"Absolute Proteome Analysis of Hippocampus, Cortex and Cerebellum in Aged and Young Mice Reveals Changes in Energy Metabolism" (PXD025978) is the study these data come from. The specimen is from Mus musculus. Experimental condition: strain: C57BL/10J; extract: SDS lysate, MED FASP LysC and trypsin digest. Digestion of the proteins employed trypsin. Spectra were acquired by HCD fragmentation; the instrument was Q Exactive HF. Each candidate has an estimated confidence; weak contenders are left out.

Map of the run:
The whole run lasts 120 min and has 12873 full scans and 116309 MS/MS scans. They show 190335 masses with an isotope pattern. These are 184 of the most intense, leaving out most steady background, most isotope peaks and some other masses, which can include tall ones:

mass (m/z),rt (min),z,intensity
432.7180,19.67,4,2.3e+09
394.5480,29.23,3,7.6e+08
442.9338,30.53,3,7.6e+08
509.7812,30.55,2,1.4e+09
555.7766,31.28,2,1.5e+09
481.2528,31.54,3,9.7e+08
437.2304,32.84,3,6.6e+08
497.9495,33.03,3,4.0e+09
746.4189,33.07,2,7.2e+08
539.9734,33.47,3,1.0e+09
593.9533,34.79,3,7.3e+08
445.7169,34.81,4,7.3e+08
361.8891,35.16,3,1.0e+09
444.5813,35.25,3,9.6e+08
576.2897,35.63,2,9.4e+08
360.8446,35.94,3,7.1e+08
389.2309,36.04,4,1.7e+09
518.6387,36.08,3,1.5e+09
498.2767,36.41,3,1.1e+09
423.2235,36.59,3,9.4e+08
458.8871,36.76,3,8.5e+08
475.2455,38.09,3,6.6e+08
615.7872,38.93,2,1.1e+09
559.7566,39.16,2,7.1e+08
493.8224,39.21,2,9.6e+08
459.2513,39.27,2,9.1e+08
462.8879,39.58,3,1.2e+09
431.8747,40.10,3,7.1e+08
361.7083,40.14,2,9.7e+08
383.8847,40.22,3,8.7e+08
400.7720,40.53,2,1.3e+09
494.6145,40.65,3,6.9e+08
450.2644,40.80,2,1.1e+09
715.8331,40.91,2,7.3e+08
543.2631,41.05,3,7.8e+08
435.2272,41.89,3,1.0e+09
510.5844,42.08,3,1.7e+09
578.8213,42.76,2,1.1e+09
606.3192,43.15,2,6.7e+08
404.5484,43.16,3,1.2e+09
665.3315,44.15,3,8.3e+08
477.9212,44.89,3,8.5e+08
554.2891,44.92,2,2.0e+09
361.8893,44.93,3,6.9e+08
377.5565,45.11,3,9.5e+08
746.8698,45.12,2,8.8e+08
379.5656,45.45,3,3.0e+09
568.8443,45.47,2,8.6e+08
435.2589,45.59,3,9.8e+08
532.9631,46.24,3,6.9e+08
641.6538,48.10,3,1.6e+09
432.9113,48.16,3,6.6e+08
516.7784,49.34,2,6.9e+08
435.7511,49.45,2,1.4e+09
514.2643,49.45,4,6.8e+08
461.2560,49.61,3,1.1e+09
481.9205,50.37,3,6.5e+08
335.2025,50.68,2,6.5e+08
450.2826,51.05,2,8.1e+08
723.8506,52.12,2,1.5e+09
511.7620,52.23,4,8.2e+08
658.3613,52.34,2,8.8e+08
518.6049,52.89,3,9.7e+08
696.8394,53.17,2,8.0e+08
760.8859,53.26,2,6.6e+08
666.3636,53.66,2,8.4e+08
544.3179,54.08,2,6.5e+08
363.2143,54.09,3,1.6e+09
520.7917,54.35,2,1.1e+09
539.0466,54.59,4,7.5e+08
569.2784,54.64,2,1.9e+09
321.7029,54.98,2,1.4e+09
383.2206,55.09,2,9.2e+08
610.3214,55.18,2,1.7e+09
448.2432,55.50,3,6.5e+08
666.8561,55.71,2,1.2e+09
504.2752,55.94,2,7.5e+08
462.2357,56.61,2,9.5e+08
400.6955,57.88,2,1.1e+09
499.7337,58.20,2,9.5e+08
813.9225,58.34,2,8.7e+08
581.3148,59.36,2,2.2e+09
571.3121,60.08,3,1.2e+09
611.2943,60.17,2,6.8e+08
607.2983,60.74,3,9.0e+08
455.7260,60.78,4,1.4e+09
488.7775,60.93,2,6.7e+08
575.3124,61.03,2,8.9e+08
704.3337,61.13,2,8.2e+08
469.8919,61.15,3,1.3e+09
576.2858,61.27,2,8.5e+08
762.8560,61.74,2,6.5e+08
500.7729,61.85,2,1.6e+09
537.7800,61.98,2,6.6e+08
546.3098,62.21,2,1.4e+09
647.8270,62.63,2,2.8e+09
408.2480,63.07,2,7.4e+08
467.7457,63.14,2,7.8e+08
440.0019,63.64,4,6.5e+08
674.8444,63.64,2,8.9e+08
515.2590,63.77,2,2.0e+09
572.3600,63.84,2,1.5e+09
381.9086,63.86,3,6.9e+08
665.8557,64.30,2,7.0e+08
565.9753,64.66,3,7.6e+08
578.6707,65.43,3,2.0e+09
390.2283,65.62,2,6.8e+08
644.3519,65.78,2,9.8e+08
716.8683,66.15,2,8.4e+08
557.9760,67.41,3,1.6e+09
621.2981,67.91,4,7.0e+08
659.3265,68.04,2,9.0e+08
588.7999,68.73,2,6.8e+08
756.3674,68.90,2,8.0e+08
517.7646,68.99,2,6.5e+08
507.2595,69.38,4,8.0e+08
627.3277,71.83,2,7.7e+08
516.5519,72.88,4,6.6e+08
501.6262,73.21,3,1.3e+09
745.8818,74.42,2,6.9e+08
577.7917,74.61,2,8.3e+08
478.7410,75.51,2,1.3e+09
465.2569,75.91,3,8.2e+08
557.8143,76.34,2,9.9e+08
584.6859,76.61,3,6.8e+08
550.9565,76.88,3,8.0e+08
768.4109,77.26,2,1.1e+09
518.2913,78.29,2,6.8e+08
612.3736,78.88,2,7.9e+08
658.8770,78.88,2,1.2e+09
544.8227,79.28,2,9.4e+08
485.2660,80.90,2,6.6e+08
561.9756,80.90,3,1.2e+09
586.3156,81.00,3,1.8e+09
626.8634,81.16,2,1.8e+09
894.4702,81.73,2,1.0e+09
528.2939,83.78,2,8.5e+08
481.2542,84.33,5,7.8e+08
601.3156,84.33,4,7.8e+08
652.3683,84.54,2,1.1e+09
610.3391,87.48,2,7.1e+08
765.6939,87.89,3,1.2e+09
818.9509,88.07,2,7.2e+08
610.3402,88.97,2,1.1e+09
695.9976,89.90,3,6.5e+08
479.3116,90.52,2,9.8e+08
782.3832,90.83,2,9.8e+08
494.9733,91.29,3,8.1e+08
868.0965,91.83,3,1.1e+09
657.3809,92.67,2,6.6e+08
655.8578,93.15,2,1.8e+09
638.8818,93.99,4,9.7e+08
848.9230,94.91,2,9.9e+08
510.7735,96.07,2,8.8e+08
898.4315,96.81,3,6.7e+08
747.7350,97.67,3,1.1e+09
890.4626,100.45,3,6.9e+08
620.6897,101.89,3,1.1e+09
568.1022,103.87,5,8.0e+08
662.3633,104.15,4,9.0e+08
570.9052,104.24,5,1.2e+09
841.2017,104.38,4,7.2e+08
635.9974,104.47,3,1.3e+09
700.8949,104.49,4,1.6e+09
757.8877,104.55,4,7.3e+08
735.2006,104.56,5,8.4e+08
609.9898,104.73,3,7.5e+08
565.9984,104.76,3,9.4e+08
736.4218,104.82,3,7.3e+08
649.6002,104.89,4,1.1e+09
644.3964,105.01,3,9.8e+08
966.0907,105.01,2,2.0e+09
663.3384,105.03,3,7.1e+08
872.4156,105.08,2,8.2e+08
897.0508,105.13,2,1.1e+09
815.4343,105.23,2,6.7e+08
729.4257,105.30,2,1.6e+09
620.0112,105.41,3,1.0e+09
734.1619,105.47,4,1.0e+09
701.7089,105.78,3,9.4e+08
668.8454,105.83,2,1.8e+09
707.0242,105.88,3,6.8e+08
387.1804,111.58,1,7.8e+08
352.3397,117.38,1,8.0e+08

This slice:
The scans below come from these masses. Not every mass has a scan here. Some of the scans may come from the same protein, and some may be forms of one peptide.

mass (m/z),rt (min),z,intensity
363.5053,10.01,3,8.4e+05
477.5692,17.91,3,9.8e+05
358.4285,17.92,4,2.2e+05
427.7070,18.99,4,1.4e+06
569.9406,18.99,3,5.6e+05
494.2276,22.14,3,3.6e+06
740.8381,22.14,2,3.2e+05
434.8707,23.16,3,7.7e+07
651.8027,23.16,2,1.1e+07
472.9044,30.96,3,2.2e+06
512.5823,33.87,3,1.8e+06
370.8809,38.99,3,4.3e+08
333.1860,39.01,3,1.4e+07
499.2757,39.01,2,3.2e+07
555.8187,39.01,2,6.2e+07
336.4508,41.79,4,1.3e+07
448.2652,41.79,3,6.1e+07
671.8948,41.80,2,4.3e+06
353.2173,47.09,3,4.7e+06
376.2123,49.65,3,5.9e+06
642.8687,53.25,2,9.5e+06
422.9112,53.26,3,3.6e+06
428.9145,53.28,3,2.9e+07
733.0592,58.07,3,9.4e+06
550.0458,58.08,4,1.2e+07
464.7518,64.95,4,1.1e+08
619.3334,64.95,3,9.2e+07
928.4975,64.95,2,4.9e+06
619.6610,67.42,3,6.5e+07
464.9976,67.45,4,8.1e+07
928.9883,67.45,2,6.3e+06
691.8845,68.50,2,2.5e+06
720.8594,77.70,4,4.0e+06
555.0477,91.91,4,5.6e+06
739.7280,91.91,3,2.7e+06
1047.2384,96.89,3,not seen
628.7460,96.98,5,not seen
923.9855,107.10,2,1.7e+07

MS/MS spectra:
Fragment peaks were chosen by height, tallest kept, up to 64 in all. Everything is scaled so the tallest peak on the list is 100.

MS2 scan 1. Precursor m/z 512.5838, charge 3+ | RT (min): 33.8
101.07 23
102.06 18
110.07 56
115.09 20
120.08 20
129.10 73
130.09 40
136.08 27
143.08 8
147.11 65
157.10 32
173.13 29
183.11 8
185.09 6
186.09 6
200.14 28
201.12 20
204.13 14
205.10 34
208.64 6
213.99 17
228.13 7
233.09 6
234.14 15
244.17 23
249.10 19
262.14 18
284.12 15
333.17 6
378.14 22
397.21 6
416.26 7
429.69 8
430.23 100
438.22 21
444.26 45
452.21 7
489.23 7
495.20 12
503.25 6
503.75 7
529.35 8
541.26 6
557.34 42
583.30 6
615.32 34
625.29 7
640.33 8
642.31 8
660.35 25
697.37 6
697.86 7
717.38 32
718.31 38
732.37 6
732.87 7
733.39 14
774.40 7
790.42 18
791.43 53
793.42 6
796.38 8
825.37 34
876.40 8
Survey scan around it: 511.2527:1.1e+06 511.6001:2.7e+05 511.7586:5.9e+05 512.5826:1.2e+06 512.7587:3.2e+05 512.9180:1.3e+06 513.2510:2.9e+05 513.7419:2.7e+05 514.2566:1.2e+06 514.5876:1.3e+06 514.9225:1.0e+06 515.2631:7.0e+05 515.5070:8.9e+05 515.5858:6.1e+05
Fragment assignments:
y4	430.23
y1-H2O	129.10
y1	147.11
b4	444.26
b5	557.34
y1-NH3	130.09
y7	718.31
y6	615.32
b7	717.38
b6	660.35
imm Q	101.07
y2	262.14
PAD internal	284.12
a5	529.35
y9	876.40
y9-H2O²⁺	429.69
b9-H2O²⁺	452.21
a4	416.26
y5-NH3	541.26
y3	333.17
Putative peptide: SRTVLCGTCGQPADK [secure]

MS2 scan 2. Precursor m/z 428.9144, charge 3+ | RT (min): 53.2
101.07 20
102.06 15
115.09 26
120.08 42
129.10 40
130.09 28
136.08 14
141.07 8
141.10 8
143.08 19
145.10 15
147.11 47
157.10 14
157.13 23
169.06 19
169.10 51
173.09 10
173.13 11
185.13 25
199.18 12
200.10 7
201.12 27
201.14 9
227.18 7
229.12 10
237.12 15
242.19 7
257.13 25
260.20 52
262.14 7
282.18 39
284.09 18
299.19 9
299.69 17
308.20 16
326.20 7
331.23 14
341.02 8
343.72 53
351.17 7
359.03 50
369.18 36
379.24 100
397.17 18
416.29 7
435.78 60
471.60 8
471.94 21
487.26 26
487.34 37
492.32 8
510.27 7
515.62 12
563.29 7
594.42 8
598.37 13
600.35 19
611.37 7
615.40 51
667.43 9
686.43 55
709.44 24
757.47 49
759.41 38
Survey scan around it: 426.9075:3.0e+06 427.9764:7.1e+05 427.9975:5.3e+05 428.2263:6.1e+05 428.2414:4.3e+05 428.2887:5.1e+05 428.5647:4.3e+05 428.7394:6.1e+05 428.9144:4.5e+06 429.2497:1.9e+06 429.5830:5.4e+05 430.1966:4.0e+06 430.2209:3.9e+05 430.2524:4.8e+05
Fragment assignments:
y7²⁺	379.24
y8²⁺	435.78
y6	686.43
y6²⁺	343.72
y2	260.20
y5	615.40
y7	757.47
y1	147.11
y1-H2O	129.10
y4	487.34
y1-NH3	130.09
DL-CO internal	201.12
AA-CO internal	115.09
LA internal	185.13
LA-CO internal	157.13
imm Q	101.07
AA internal	143.08
b2-H2O	169.06
b3-H2O	284.09
b4-H2O	397.17
y5-NH3²⁺	299.69
y5²⁺	308.20
a1	102.06
y5-NH3	598.37
LL-CO internal	199.18
DL internal	229.12
y9²⁺	492.32
AQ internal	200.10
y2-H2O	242.19
LL internal	227.18
y3	416.29
Putative peptide: EGDLLAAQARLK [secure]

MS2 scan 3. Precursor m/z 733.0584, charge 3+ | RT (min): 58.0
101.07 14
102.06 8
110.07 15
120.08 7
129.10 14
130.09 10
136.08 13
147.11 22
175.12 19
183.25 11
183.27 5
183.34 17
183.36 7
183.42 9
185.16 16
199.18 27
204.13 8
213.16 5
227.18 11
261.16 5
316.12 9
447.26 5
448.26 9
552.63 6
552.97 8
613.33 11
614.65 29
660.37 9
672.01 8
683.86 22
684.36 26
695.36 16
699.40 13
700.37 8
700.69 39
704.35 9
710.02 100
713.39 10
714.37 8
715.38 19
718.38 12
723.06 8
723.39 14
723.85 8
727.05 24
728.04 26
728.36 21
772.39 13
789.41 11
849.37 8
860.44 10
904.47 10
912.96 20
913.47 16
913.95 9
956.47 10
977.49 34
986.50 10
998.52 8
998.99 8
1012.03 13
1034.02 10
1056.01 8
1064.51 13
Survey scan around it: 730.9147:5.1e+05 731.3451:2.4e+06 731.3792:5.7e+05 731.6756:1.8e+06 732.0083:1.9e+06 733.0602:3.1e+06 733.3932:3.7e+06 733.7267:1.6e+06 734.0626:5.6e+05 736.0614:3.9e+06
Fragment assignments:
y17-NH3²⁺	977.49
y16³⁺	614.65
a2	199.18
p-H2O³⁺	727.05
y16-NH3²⁺	912.96
y1	175.12
imm Q	101.07
y12²⁺	699.40
y7	772.39
b18²⁺	1012.03
b10²⁺	613.33
b2	227.18
b12²⁺	713.39
y18-NH3²⁺	1034.02
b16²⁺	904.47
b8	956.47
EGE internal	316.12
imm E	102.06
Putative peptide: LLEGEEERLRLSPSPTSQR [probable]

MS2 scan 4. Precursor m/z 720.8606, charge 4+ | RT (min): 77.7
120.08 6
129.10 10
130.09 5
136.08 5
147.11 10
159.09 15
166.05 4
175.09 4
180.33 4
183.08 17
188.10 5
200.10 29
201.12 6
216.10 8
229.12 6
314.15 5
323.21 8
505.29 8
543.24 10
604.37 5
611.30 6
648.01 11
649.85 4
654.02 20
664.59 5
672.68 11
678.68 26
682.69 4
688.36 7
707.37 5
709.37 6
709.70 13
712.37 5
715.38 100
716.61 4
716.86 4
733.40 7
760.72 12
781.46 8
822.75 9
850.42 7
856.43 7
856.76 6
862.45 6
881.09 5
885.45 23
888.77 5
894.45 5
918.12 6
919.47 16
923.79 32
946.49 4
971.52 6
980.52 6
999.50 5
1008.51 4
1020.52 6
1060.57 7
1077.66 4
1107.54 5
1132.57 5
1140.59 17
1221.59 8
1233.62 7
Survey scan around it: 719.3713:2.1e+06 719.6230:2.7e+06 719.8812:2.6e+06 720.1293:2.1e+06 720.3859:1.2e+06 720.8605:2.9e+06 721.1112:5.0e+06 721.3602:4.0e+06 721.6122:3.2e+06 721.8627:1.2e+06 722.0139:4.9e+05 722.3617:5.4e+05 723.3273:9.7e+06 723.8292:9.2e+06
Fragment assignments:
y13-H2O²⁺	715.38
b2	200.10
y22²⁺	1140.59
b2-NH3	183.08
y8	919.47
imm W	159.09
y22³⁺	760.72
y1	147.11
y1-H2O	129.10
y23³⁺	822.75
y11	1221.59
NT internal	216.10
y4	505.29
y6	733.40
y24³⁺	856.43
y20²⁺	1060.57
y23²⁺	1233.62
SL internal	201.12
y9	1020.52
EV internal	229.12
y7	862.45
y11²⁺	611.30
y20³⁺	707.37
y1-NH3	130.09
y5	604.37
b3	314.15
NT-CO internal	188.10
y10	1107.54
y25³⁺	894.45
p-NH3⁴⁺	716.61
p-NH3⁴⁺ M+1	716.86
Putative peptide: AQNTWGCGSSLRTALINSTGEEVAMRK [secure]

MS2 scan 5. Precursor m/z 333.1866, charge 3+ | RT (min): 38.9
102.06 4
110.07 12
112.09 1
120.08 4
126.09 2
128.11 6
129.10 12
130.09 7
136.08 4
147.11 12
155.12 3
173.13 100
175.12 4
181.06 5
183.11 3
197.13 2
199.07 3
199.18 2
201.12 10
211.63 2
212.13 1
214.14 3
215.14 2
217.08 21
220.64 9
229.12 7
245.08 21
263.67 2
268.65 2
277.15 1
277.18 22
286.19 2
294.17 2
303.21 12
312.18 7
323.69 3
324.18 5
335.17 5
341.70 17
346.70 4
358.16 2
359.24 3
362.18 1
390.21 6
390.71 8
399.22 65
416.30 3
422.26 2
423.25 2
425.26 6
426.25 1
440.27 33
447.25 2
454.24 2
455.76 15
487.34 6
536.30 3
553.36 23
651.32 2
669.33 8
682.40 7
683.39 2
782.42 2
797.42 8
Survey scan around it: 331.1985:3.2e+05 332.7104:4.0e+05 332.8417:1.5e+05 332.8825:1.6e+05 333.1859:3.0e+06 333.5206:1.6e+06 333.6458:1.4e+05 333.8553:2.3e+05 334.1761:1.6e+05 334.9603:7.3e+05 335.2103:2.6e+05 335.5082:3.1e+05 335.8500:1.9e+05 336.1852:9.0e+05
Fragment assignments:
a2	173.13
y6²⁺	399.22
y3	440.27
y4	553.36
y4²⁺	277.18
DE internal	245.08
DE-CO internal	217.08
y5²⁺	341.70
y7²⁺	455.76
y1	147.11
imm H	110.07
y1-H2O	129.10
y2	303.21
b2	201.12
y3²⁺	220.64
y6-NH3²⁺	390.71
y6	797.42
y5	682.40
y1-NH3	130.09
LD internal	229.12
y6-H2O²⁺	390.21
imm E	102.06
b2-H2O	183.11
LDE internal	358.16
y3-H2O	422.26
HR internal	294.17
y3-NH3	423.25
y2-NH3	286.19
imm R-NH3	112.09
y3-NH3²⁺	212.13
Putative peptide: SLDELHRK [secure]

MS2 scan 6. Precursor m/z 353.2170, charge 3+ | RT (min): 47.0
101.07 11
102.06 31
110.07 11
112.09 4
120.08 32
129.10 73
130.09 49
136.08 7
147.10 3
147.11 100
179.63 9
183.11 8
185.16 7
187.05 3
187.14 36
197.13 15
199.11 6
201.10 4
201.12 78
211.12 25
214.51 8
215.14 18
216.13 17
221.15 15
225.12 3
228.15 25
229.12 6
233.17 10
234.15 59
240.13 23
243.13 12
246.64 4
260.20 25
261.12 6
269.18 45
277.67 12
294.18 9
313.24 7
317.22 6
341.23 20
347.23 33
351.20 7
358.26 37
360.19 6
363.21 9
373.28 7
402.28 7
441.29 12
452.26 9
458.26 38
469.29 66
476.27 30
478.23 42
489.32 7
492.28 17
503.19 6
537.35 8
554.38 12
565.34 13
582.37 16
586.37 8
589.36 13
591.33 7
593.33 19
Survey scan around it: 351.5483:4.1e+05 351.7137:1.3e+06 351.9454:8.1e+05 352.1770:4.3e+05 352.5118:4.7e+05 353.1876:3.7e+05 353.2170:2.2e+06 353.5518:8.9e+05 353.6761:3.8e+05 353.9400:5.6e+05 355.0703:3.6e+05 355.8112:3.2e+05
Fragment assignments:
y1	147.11
LS internal	201.12
y1-H2O	129.10
b4	469.29
y2	234.15
y1-NH3	130.09
y4-H2O	458.26
y3	347.23
imm E	102.06
y4	476.27
b2	228.15
b2-NH3	211.12
b3	341.23
LE-CO internal	215.14
y2-H2O	216.13
b5	582.37
y5	589.36
b5-NH3	565.34
LE internal	243.13
a4	441.29
imm Q	101.07
b4-NH3	452.26
LS-H2O internal	183.11
a3	313.24
imm R-NH3	112.09
LE-H2O internal	225.12
Putative peptide: ARLQLELSK [secure]

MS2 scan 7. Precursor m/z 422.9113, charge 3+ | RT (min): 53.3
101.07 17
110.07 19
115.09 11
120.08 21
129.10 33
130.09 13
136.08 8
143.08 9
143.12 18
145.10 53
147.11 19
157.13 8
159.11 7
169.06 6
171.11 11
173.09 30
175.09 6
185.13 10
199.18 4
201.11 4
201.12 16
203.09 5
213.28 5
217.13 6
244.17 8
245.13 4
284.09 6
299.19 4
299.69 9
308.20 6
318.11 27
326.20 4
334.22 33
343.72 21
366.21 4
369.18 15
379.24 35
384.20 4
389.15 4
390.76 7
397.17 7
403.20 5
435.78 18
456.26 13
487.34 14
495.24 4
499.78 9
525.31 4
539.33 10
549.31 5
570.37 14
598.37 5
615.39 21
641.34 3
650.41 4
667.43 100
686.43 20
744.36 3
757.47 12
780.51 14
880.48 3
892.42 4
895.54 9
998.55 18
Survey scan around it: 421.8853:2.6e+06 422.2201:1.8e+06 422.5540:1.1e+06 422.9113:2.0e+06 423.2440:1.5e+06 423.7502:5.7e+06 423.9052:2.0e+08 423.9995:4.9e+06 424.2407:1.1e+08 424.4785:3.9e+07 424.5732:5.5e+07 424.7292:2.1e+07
Compared with scan 2, the neutral mass is about 18.01 Da lighter. The peaks in common include scan 2's y4, y5, y5²⁺, y6, y6²⁺, y7, y7²⁺ and y8²⁺.
Fragment assignments:
y7²⁺	379.24
y1-H2O	129.10
y6²⁺	343.72
y5	615.39
y6	686.43
y1	147.11
y8²⁺	435.78
imm Q	101.07
a4	369.18
y4	487.34
y1-NH3	130.09
y7	757.47
y5-NH3²⁺	299.69
b4	397.17
b3	284.09
y5²⁺	308.20
b2-H2O	169.06
y5-NH3	598.37
Putative peptide: EGD[-18.0106]LLAAQARLK [favoured] / E[-18.0106]GDLLAAQARLK [outside chance]
The fragments leave the site open.

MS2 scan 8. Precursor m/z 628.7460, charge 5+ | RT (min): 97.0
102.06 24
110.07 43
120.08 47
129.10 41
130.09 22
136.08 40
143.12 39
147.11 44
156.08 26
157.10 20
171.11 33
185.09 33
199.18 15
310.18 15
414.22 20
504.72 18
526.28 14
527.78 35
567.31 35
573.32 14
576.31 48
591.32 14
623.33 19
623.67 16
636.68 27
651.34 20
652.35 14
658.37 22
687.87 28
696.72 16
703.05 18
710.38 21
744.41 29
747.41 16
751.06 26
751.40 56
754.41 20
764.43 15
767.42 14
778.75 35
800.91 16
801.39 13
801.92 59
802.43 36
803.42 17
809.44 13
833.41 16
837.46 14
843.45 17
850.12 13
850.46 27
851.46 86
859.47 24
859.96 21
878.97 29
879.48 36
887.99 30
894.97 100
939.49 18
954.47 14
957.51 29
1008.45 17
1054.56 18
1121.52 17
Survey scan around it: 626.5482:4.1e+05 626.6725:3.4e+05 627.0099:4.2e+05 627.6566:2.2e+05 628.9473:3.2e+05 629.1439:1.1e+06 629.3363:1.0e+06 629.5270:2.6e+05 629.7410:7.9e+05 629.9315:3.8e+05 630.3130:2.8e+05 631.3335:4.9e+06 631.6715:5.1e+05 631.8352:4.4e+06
Fragment assignments:
y10²⁺	576.31
y1	147.11
y1-H2O	129.10
a2	143.12
y9²⁺	527.78
y10-H2O²⁺	567.31
b2	171.11
b18²⁺	887.99
y8	957.51
imm E	102.06
y1-NH3	130.09
y13-NH3²⁺	710.38
y9	1054.56
y8-H2O	939.49
b17-H2O²⁺	843.45
PPPTTP internal	591.32
Putative peptide: GLTPARAAEILARDGPNALTPPPTTPEWVK [uncertain]

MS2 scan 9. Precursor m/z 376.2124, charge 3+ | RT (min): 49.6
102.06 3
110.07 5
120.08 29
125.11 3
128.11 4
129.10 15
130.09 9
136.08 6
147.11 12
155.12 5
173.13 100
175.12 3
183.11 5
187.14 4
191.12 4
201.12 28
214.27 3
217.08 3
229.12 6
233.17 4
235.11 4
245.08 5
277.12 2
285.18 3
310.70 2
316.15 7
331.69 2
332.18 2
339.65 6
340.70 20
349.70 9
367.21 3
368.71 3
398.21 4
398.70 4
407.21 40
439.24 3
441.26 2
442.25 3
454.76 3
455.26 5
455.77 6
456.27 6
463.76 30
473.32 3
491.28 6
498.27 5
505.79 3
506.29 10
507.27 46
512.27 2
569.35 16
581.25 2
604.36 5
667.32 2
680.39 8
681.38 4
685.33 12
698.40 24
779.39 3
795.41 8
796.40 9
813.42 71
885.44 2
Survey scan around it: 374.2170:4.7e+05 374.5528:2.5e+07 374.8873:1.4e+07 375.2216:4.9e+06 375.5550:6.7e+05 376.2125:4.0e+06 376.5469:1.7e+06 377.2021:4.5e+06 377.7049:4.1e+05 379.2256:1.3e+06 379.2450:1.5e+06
Relative to scan 5, the neutral mass is about 129.08 Da heavier. Recurring here: that scan's y1. Moved by the same mass, divided by the ion's charge: scan 5's y3 to 569.35 (y4 here), y3²⁺ to 285.18 (y4²⁺ here), y6²⁺ to 463.76 (y7²⁺ here).
Fragment assignments:
a2	173.13
y6	813.42
y8²⁺	507.27
y6²⁺	407.21
y7²⁺	463.76
b2	201.12
y5	698.40
y5-H2O²⁺	340.70
y4	569.35
y1-H2O	129.10
y1	147.11
y5²⁺	349.70
y6-NH3	796.40
y1-NH3	130.09
y6-H2O	795.41
y5-H2O	680.39
SLD internal	316.15
LD internal	229.12
y3	456.27
b2-H2O	183.11
DE internal	245.08
imm H	110.07
y8-H2O²⁺	498.27
y6-H2O²⁺	398.21
y6-NH3²⁺	398.70
y4²⁺	285.18
y3-NH3	439.24
DE-CO internal	217.08
imm E	102.06
Putative peptide: LSLDELH[+15.9949]RK [favoured]

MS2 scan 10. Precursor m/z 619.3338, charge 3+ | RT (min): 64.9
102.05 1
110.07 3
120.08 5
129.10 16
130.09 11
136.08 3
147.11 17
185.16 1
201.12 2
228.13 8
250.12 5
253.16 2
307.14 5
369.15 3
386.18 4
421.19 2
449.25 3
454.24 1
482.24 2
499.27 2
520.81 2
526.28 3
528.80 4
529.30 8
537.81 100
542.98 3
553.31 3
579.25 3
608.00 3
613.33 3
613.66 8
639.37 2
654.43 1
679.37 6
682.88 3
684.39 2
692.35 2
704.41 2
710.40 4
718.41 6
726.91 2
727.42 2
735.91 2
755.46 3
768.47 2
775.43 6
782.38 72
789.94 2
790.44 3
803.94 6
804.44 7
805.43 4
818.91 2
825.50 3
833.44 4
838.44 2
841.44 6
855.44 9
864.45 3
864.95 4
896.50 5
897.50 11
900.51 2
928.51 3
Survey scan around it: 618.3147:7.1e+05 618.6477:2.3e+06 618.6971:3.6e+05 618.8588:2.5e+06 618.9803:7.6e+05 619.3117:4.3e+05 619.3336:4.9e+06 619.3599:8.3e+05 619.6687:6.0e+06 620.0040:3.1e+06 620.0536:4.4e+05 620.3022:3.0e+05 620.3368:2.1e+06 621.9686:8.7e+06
Fragment assignments:
y10²⁺	537.81
b8	782.38
y1	147.11
y1-H2O	129.10
y1-NH3	130.09
b17²⁺	855.44
y10-NH3²⁺	529.30
p-NH3³⁺	613.66
b16²⁺ M+1	804.44
b15²⁺	775.43
b14²⁺	718.41
b16²⁺	803.94
y13²⁺	679.37
y3	307.14
y2	250.12
y8	805.43
b4	386.18
y10-H2O²⁺	528.80
PADLR internal	553.31
p-H2O³⁺	613.33
y6	579.25
y15³⁺	542.98
b4-NH3	369.15
b10²⁺	526.28
b13²⁺	682.88
y7	692.35
y14-H2O²⁺ M+1	727.42
b12²⁺	639.37
b5	499.27
y14²⁺	735.91
y14-H2O²⁺	726.91
IS internal	201.12
b5-NH3	482.24
y4	421.19
Putative peptide: GGDRIPADLRIISANGCK [secure]

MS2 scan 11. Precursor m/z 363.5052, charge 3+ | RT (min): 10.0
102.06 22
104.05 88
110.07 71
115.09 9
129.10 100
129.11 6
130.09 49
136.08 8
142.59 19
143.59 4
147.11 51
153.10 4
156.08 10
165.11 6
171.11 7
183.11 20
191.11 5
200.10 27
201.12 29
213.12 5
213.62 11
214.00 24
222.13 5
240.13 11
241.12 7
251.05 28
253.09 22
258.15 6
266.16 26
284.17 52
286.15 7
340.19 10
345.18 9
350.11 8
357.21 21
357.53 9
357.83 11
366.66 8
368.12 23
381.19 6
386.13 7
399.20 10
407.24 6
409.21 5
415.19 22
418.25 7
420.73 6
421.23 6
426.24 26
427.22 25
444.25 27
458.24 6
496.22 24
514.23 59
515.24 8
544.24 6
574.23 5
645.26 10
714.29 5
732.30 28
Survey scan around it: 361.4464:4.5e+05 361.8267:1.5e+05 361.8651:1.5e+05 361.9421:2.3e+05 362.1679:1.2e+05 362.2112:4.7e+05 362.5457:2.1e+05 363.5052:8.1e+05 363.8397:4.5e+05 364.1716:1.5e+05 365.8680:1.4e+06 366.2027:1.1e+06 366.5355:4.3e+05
Fragment assignments:
y1-H2O	129.10
imm M	104.05
imm H	110.07
y4	514.23
y2	284.17
y1	147.11
y1-NH3	130.09
y6	732.30
y3²⁺	200.10
b4	444.25
b4-H2O	426.24
y2-H2O	266.16
b4-NH3	427.22
y4-H2O	496.22
DDH internal	368.12
DH internal	253.09
imm E	102.06
b3	357.21
y2²⁺	142.59
b2-H2O	240.13
b4-H2O²⁺	213.62
p-NH3³⁺	357.83
b3-NH3	340.19
y5	645.26
y3	399.20
y6²⁺	366.66
b2-NH3	241.12
y3-H2O	381.19
b2	258.15
y6-H2O	714.29
Putative peptide: KEVSMDDHK [probable]

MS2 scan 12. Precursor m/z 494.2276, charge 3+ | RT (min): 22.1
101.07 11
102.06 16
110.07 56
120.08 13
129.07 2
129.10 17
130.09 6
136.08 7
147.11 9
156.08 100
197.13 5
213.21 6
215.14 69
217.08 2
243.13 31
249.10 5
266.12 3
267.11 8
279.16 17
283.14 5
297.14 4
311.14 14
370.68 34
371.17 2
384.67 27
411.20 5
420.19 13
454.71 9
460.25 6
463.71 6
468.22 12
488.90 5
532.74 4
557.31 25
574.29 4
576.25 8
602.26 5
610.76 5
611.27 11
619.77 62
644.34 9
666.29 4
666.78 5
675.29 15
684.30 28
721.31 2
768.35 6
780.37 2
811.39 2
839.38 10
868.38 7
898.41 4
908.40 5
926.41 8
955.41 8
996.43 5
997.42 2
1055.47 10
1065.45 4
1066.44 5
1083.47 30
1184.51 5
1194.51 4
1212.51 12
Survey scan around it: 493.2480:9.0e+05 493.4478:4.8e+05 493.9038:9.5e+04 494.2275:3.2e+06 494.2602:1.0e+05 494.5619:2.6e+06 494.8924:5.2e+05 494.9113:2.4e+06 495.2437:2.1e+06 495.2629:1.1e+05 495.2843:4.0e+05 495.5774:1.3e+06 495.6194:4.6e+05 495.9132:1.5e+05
Fragment assignments:
y1	156.08
a2	215.14
y11²⁺	619.77
imm H	110.07
b2	243.13
y12²⁺	684.30
imm E	102.06
y12-H2O²⁺	675.29
imm F	120.08
y8²⁺	468.22
imm Q	101.07
y10²⁺	576.25
y2-NH3	267.11
y11-H2O²⁺	610.76
y9²⁺	532.74
y2-H2O	266.12
ES internal	217.08
y3	371.17
Putative peptide: LESSESRSSFSQH [secure]

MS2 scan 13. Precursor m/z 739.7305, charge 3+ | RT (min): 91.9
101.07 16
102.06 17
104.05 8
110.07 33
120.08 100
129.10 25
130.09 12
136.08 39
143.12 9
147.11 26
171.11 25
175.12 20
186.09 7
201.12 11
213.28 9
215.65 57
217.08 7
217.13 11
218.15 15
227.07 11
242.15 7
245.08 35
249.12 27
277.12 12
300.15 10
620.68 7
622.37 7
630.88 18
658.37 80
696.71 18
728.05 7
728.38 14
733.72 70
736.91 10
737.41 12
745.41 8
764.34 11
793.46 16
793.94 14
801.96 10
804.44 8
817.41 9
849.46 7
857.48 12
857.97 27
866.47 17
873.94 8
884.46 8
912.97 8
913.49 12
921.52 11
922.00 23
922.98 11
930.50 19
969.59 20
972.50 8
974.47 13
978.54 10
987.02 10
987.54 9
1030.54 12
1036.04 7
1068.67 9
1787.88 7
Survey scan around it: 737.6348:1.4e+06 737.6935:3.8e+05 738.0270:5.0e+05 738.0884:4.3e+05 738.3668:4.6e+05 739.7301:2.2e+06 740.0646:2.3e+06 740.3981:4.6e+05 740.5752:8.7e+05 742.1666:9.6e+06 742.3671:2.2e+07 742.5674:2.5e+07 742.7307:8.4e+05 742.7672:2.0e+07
Fragment assignments:
y16³⁺	658.37
p-H2O³⁺	733.72
y3²⁺	215.65
imm Y	136.08
b2	245.08
y14-NH3²⁺	857.97
AV internal	171.11
y15-NH3²⁺	922.00
y1	175.12
y15²⁺	930.50
y10²⁺	630.88
y17³⁺	696.71
y14²⁺	866.47
a1	102.06
imm Q	101.07
y12-NH3²⁺ M+1	737.41
y14-H2O²⁺	857.48
b2-H2O	227.07
y13²⁺	801.96
y16-NH3²⁺	978.54
y12-NH3²⁺	736.91
AV-CO internal	143.12
y12²⁺	745.41
y6-NH3	804.44
b16²⁺	972.50
LQ internal	242.15
y10-NH3²⁺	622.37
b15	1787.88
y17-NH3²⁺	1036.04
a2	217.08
y15³⁺	620.68
Putative peptide: EDLQELNDRLAVYIDRVR [secure]

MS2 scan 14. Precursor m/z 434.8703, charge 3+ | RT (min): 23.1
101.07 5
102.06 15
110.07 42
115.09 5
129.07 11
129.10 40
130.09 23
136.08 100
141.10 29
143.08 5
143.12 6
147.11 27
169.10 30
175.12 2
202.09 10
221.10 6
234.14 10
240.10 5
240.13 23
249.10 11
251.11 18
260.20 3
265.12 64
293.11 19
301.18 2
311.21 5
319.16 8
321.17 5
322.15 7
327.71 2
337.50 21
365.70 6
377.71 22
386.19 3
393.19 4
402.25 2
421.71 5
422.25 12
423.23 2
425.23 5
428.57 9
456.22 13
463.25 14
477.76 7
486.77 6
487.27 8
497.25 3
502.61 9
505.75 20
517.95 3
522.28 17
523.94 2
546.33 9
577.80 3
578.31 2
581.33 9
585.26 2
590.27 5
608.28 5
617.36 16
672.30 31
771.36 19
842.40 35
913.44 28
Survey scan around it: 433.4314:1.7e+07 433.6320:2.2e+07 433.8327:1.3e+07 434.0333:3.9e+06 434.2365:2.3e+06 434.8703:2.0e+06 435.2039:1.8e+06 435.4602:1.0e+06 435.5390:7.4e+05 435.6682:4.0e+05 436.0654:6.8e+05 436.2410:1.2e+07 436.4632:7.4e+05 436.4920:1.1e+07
Fragment assignments:
imm Y	136.08
a2	265.12
imm H	110.07
y1-H2O	129.10
y8	842.40
y6	672.30
PA internal	169.10
PA-CO internal	141.10
y9	913.44
y1	147.11
PAA internal	240.13
y1-NH3	130.09
y10³⁺	337.50
y10²⁺	505.75
b2	293.11
y7	771.36
imm E	102.06
y4	456.22
y3	319.16
AA internal	143.08
y8²⁺	421.71
AA-CO internal	115.09
y7²⁺	386.19
y5	585.26
Putative peptide: YEPAAVSEHGDK [secure]

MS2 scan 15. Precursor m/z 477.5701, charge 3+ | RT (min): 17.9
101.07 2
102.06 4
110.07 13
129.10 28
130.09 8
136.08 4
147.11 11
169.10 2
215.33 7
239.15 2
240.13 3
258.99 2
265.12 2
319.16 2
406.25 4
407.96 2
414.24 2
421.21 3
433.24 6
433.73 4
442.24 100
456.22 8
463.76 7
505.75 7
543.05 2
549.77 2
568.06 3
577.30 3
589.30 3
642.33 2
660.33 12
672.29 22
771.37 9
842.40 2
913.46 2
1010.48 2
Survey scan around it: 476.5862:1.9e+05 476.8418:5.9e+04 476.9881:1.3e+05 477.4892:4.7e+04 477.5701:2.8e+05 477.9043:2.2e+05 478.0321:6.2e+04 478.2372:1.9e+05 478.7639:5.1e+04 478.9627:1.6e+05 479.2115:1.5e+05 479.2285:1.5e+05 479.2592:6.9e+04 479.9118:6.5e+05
Compared with scan 14, the neutral mass is about 128.10 Da heavier. The peaks in common include scan 14's y1, y3, y4, y6, y7, y8, y9 and y10²⁺. Moved by the same mass: scan 14's b2 to 421.21 (b3 here).
Fragment assignments:
y1-H2O	129.10
y6	672.29
imm H	110.07
b6	660.33
y1	147.11
y7	771.37
y1-NH3	130.09
y4	456.22
y10²⁺	505.75
imm Y	136.08
imm E	102.06
b3	421.21
PAA internal	240.13
b5	589.30
y8	842.40
y3	319.16
y10	1010.48
y9	913.46
b6-H2O	642.33
Putative peptide: KYEPAAVSEHGDK [secure]

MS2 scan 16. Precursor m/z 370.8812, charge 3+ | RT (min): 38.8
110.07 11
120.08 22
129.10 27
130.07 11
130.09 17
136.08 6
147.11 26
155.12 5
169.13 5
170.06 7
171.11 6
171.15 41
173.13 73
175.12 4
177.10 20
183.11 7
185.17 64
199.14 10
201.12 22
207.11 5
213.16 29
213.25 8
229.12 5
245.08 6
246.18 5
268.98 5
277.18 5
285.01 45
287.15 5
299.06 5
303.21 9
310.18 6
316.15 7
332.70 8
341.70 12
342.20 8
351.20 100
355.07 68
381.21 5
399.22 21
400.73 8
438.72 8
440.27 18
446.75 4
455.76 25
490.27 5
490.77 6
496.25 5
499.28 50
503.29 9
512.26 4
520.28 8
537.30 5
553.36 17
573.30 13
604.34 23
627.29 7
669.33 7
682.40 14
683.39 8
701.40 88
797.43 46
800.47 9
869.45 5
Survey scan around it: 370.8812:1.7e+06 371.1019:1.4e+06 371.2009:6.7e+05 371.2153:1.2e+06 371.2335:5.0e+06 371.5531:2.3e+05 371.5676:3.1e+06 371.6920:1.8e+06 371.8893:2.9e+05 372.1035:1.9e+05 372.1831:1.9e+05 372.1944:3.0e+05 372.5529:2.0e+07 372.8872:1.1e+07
Against scan 5, the neutral mass is about 113.08 Da heavier. The two peak together, so the shorter may have broken off the longer in the ion source. The peaks in common include that scan's y3, y4, y4²⁺, y5, y5²⁺, y6, y6²⁺ and y7²⁺.
Fragment assignments:
a2	173.13
y8²⁺	499.28
y6	797.43
y1-H2O	129.10
y1	147.11
y7²⁺	455.76
b2	201.12
y6²⁺	399.22
y3	440.27
y1-NH3	130.09
y4	553.36
y5	682.40
y5²⁺	341.70
imm H	110.07
y2	303.21
y5-H2O²⁺	332.70
SLD internal	316.15
b2-H2O	183.11
y8-H2O²⁺	490.27
y4²⁺	277.18
y7-H2O²⁺	446.75
Putative peptide: LSLDELHRK [secure]

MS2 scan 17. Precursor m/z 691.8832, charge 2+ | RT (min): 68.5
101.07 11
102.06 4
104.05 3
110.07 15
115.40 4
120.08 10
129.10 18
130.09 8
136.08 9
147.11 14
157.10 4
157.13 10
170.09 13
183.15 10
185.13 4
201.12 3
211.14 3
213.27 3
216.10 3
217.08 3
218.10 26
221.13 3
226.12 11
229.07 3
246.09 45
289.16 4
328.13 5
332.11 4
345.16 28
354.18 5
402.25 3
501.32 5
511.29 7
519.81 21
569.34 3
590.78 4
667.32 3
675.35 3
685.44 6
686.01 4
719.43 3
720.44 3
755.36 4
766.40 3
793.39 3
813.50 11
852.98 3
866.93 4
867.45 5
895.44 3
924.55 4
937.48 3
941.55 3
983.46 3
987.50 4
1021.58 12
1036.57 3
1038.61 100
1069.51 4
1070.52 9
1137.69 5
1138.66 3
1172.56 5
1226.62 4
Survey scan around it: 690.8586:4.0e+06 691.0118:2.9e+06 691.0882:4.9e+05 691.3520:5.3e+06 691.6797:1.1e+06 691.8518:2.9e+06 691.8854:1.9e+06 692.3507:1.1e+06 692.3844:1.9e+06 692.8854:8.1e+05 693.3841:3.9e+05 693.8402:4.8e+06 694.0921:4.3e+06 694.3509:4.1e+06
Fragment assignments:
y9	1038.61
b2	246.09
b3	345.16
a2	218.10
y9²⁺	519.81
y9-NH3	1021.58
y7	813.50
imm Q	101.07
PQ internal	226.12
AL-CO internal	157.13
y9-NH3²⁺	511.29
y6	685.44
PQQ internal	354.18
b3-NH3	328.13
y10	1137.69
y4	501.32
y2	289.16
AL internal	185.13
y3	402.25
y10²⁺	569.34
y8	941.55
b2-NH3	229.07
imm M	104.05
Putative peptide: NMVPQQALVIRN [secure]

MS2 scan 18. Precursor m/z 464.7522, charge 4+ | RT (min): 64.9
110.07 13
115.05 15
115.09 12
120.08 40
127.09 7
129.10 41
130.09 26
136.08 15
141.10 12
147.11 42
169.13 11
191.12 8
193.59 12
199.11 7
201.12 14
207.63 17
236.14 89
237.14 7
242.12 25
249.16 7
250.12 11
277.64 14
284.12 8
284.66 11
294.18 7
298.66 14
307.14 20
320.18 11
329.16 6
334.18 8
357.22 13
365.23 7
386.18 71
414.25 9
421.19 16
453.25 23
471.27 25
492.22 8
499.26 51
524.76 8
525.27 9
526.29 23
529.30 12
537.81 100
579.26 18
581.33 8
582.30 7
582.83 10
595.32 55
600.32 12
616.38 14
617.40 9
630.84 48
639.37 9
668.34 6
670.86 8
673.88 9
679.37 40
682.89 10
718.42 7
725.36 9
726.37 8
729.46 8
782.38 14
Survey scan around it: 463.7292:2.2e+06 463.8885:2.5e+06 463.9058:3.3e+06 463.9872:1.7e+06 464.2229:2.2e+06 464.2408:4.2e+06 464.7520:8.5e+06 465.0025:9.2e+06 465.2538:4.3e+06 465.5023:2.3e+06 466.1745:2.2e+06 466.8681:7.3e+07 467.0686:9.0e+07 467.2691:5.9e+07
The same neutral mass as scan 10, at another charge and at about the same time. The peaks in common include that scan's b13²⁺, y1, y2, y3, y4, y6, y10²⁺ and y13²⁺.
Fragment assignments:
y10²⁺	537.81
b4	386.18
y11²⁺	595.32
b5	499.26
y12²⁺	630.84
y1	147.11
y1-H2O	129.10
y13²⁺	679.37
y1-NH3	130.09
a5	471.27
b10²⁺	526.29
y13³⁺	453.25
y3	307.14
y6	579.26
y4	421.19
b2	115.05
b6²⁺	298.66
IS internal	201.12
b8	782.38
y10-NH3²⁺	529.30
b4²⁺	193.59
y17³⁺	600.32
y2	250.12
b13²⁺	682.89
b11²⁺	582.83
b13-H2O²⁺	673.88
b12²⁺	639.37
y5	492.22
PAD internal	284.12
y13-NH3²⁺	670.86
b7²⁺	334.18
GDR internal	329.16
Putative peptide: GGDRIPADLRIISANGCK [secure]

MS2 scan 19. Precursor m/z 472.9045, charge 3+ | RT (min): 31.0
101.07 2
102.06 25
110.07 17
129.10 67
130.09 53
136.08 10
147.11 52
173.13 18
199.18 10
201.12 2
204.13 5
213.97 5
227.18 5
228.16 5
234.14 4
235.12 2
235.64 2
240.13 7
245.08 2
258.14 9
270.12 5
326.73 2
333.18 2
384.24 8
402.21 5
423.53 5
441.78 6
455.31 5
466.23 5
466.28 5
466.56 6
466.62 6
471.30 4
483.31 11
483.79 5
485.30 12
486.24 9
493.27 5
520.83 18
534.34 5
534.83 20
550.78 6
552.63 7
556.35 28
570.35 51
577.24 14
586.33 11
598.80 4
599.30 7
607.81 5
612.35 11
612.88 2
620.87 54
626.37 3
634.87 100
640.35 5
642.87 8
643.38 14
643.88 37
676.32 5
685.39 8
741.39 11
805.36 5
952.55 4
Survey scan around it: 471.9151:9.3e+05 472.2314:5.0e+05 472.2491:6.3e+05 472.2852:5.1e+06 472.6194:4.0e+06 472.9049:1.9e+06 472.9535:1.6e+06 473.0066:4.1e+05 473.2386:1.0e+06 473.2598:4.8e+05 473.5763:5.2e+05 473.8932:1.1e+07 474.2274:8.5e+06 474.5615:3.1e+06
Fragment assignments:
y1-H2O	129.10
y1-NH3	130.09
y1	147.11
imm E	102.06
y5	577.24
b7	741.39
b6	612.35
b5	483.31
b4	384.24
y2	204.13
y6	676.32
y7	805.36
b5-NH3	466.28
a5	455.31
y3	333.18
Putative peptide: GRVAVEEVDEEGK [secure]

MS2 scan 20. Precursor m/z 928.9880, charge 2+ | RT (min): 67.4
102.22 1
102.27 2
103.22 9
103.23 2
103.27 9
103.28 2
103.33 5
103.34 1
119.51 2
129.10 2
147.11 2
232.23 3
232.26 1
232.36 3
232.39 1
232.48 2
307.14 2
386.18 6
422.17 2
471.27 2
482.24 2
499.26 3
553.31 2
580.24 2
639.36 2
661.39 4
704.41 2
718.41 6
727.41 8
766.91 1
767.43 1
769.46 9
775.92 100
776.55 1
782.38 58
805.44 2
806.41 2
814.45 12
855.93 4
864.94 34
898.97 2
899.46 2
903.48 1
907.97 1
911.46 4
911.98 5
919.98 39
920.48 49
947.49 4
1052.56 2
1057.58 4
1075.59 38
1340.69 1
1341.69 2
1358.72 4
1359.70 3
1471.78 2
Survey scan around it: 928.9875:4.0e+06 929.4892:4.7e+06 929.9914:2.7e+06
Against scan 18, this peptide measures about 0.98 Da heavier. Recurring here: scan 18's b4, b5, b8, b12²⁺, y1 and y3. Moved by the same mass: scan 18's y4 to 422.17, y6 to 580.24.
Fragment assignments:
b15²⁺	775.92
b8	782.38
p-NH3²⁺	920.48
p-H2O²⁺	919.98
y10	1075.59
y15²⁺	814.45
b4	386.18
b14²⁺	718.41
b17²⁺	855.93
y13	1358.72
y10-H2O	1057.58
b5	499.26
y3	307.14
y8	806.41
y13-NH3	1341.69
y4	422.17
b5-NH3	482.24
a5	471.27
y6	580.24
y1	147.11
b12²⁺	639.36
y15-H2O²⁺	805.44
y1-H2O	129.10
PADLR internal	553.31
b15-H2O²⁺	766.91
y13-H2O	1340.69
Putative peptide: GGDRIPADLRIISAN[+0.9840]GCK [secure]

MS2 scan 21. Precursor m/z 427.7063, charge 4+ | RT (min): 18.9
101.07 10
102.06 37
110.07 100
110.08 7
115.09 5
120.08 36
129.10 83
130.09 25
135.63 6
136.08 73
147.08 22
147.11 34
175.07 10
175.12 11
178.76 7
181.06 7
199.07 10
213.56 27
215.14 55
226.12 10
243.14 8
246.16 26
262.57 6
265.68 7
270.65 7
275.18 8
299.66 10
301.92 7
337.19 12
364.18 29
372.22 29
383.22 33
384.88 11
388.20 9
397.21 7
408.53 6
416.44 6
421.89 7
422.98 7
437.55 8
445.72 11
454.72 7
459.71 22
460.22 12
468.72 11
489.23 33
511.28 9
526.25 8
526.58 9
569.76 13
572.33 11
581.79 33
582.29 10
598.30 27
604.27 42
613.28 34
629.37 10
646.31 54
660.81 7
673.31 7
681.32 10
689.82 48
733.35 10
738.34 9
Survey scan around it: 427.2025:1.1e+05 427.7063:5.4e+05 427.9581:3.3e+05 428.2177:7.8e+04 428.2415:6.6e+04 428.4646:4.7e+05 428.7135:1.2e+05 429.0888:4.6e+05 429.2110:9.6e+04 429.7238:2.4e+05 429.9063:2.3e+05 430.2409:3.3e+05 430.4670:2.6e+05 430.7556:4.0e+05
Against scan 12, this peptide measures about 227.14 Da heavier. The peaks in common include that scan's b2. Moved by the same mass, divided by the ion's charge: that scan's y1 to 383.22 (y3 here), y3 to 598.30 (y5 here), y8²⁺ to 581.79 (y10²⁺ here), y9²⁺ to 646.31 (y11²⁺ here), y10²⁺ to 689.82 (y12²⁺ here).
Fragment assignments:
imm H	110.07
a2	215.14
y11²⁺	646.31
y12²⁺	689.82
imm E	102.06
imm F	120.08
y3	383.22
y13³⁺	489.23
y10²⁺	581.79
y5	598.30
y2	246.16
SS-CO internal	147.08
y8²⁺	460.22
y1	175.12
y5²⁺	299.66
SS internal	175.07
imm Q	101.07
y13²⁺	733.35
y12-NH3²⁺	681.32
y10³⁺	388.20
y4	511.28
b2	243.14
Putative peptide: LESSESRSSFSQHAR [secure]

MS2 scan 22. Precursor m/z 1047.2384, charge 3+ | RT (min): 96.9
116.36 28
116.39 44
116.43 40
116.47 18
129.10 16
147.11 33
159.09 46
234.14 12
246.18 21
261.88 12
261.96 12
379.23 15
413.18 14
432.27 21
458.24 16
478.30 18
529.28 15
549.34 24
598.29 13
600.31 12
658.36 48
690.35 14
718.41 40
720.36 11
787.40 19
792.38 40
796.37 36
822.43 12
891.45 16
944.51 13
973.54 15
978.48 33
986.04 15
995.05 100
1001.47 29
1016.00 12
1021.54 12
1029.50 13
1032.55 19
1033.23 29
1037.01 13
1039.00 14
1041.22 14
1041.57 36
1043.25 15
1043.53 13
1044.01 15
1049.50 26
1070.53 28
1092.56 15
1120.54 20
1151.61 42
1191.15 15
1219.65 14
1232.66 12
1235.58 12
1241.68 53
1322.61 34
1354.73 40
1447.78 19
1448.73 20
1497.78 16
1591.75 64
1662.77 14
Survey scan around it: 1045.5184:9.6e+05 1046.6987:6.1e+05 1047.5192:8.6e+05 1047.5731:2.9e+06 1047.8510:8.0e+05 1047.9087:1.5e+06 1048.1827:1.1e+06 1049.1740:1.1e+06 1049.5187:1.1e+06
Fragment assignments:
b20²⁺	995.05
b25²⁺	1241.68
y5	658.36
imm W	159.09
y10	1151.61
b27²⁺	1354.73
b14²⁺	718.41
p-NH3³⁺	1041.57
y1	147.11
y2	246.18
y3	432.27
b28²⁺	1447.78
y1-H2O	129.10
b20-H2O²⁺	986.04
b24²⁺	1191.15
PEW internal	413.18
p-H2O³⁺	1041.22
b25-H2O²⁺	1232.66
Putative peptide: GLTPARAAEILARDGPNALTPPPTTPEWVK [probable]

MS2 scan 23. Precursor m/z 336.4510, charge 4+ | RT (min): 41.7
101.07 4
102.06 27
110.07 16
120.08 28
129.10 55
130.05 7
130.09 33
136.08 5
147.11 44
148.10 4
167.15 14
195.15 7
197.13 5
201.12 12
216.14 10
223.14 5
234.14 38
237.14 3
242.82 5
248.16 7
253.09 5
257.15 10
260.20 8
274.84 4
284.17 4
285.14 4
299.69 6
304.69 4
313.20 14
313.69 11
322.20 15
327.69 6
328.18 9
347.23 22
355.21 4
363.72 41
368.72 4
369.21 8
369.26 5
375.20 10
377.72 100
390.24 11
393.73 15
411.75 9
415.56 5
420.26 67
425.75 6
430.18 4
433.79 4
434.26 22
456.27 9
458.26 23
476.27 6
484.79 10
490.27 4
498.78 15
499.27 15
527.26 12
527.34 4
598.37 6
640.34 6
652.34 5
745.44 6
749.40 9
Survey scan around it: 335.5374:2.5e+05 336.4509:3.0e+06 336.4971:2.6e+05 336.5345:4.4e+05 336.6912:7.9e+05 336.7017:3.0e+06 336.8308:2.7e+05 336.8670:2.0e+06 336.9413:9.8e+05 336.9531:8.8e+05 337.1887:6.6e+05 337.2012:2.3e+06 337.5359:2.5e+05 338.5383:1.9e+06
Compared with scan 6, this peptide measures about 285.15 Da heavier. Recurring here: that scan's y1, y2, y3 and y4.
Fragment assignments:
b6²⁺	377.72
y1-H2O	129.10
y1	147.11
y2	234.14
y1-NH3	130.09
a1	102.06
y4-H2O	458.26
b7²⁺	434.26
y3	347.23
b8²⁺	498.78
LS internal	201.12
b5²⁺	313.69
b4²⁺	257.15
y2-H2O	216.14
b6-NH3²⁺	369.21
b7-NH3²⁺	425.75
y4	476.27
y10-H2O²⁺	598.37
b6-H2O²⁺	368.72
b5-H2O²⁺	304.69
b8-NH3²⁺	490.27
imm Q	101.07
Putative peptide: ERARLQLELSK [secure]

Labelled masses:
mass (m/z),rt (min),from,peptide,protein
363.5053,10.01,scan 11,KEVSMDDHK,Atp1a1
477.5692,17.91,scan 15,KYEPAAVSEHGDK,Atp1a1
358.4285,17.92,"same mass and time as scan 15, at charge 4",KYEPAAVSEHGDK,Atp1a1
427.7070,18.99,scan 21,LESSESRSSFSQHAR,Lmna
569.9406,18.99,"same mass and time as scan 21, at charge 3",LESSESRSSFSQHAR,Lmna
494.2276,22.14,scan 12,LESSESRSSFSQH,Lmna
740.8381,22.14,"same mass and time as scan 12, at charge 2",LESSESRSSFSQH,Lmna
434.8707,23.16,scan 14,YEPAAVSEHGDK,Atp1a1
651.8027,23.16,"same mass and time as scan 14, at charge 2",YEPAAVSEHGDK,Atp1a1
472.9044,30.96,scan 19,GRVAVEEVDEEGK,Lmna
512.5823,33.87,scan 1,SRTVLCGTCGQPADK,Lmna
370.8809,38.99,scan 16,LSLDELHRK,Atp1a1
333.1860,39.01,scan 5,SLDELHRK,Atp1a1
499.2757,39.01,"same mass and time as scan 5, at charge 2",SLDELHRK,Atp1a1
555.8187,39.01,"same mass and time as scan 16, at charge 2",LSLDELHRK,Atp1a1
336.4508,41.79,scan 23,ERARLQLELSK,Lmna
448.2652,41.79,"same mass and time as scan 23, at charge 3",ERARLQLELSK,Lmna
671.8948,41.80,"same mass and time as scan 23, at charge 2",ERARLQLELSK,Lmna
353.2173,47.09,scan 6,ARLQLELSK,Lmna
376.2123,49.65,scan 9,LSLDELH[+15.9949]RK (uncertain),"Atp1a1, if the peptide is right"
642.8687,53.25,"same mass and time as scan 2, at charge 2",EGDLLAAQARLK,Lmna
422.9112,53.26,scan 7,EGD[-18.0106]LLAAQARLK (site uncertain),Lmna
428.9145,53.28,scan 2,EGDLLAAQARLK,Lmna
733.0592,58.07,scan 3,LLEGEEERLRLSPSPTSQR,Lmna
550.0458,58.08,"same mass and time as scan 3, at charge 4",LLEGEEERLRLSPSPTSQR,Lmna
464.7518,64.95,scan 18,GGDRIPADLRIISANGCK,Atp1a1
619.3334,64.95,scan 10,GGDRIPADLRIISANGCK,Atp1a1
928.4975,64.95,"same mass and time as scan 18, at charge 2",GGDRIPADLRIISANGCK,Atp1a1
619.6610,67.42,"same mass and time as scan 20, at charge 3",GGDRIPADLRIISAN[+0.9840]GCK,Atp1a1
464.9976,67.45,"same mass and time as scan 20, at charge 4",GGDRIPADLRIISAN[+0.9840]GCK,Atp1a1
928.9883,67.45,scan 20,GGDRIPADLRIISAN[+0.9840]GCK,Atp1a1
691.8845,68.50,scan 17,NMVPQQALVIRN,Atp1a1
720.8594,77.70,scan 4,AQNTWGCGSSLRTALINSTGEEVAMRK,Lmna
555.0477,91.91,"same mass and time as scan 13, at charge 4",EDLQELNDRLAVYIDRVR,Lmna
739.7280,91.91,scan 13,EDLQELNDRLAVYIDRVR,Lmna
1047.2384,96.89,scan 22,GLTPARAAEILARDGPNALTPPPTTPEWVK,Atp1a1
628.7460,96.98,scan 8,GLTPARAAEILARDGPNALTPPPTTPEWVK (uncertain),"Atp1a1, if the peptide is right"
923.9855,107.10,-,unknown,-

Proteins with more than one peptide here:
- Scans 1, 2, 3, 4, 6, 7, 12, 13, 19, 21 and 23: 10 peptides of Prelamin-A/C (Lmna, P48678). These scans cover residues 33-50, 98-108, 124-135, 379-397, 421-435, 438-450, 516-542 and 585-599 of its 665 residues.
- Scans 5, 10, 11, 14, 15, 16, 17, 18, 20 and 22: 8 peptides of Sodium/potassium-transporting ATPase subunit alpha-1 (Atp1a1, Q8VDN2). These scans cover residues 9-21, 37-54, 62-91, 163-174 and 195-212 of its 1023 residues. Scans 8 and 9 may belong here too.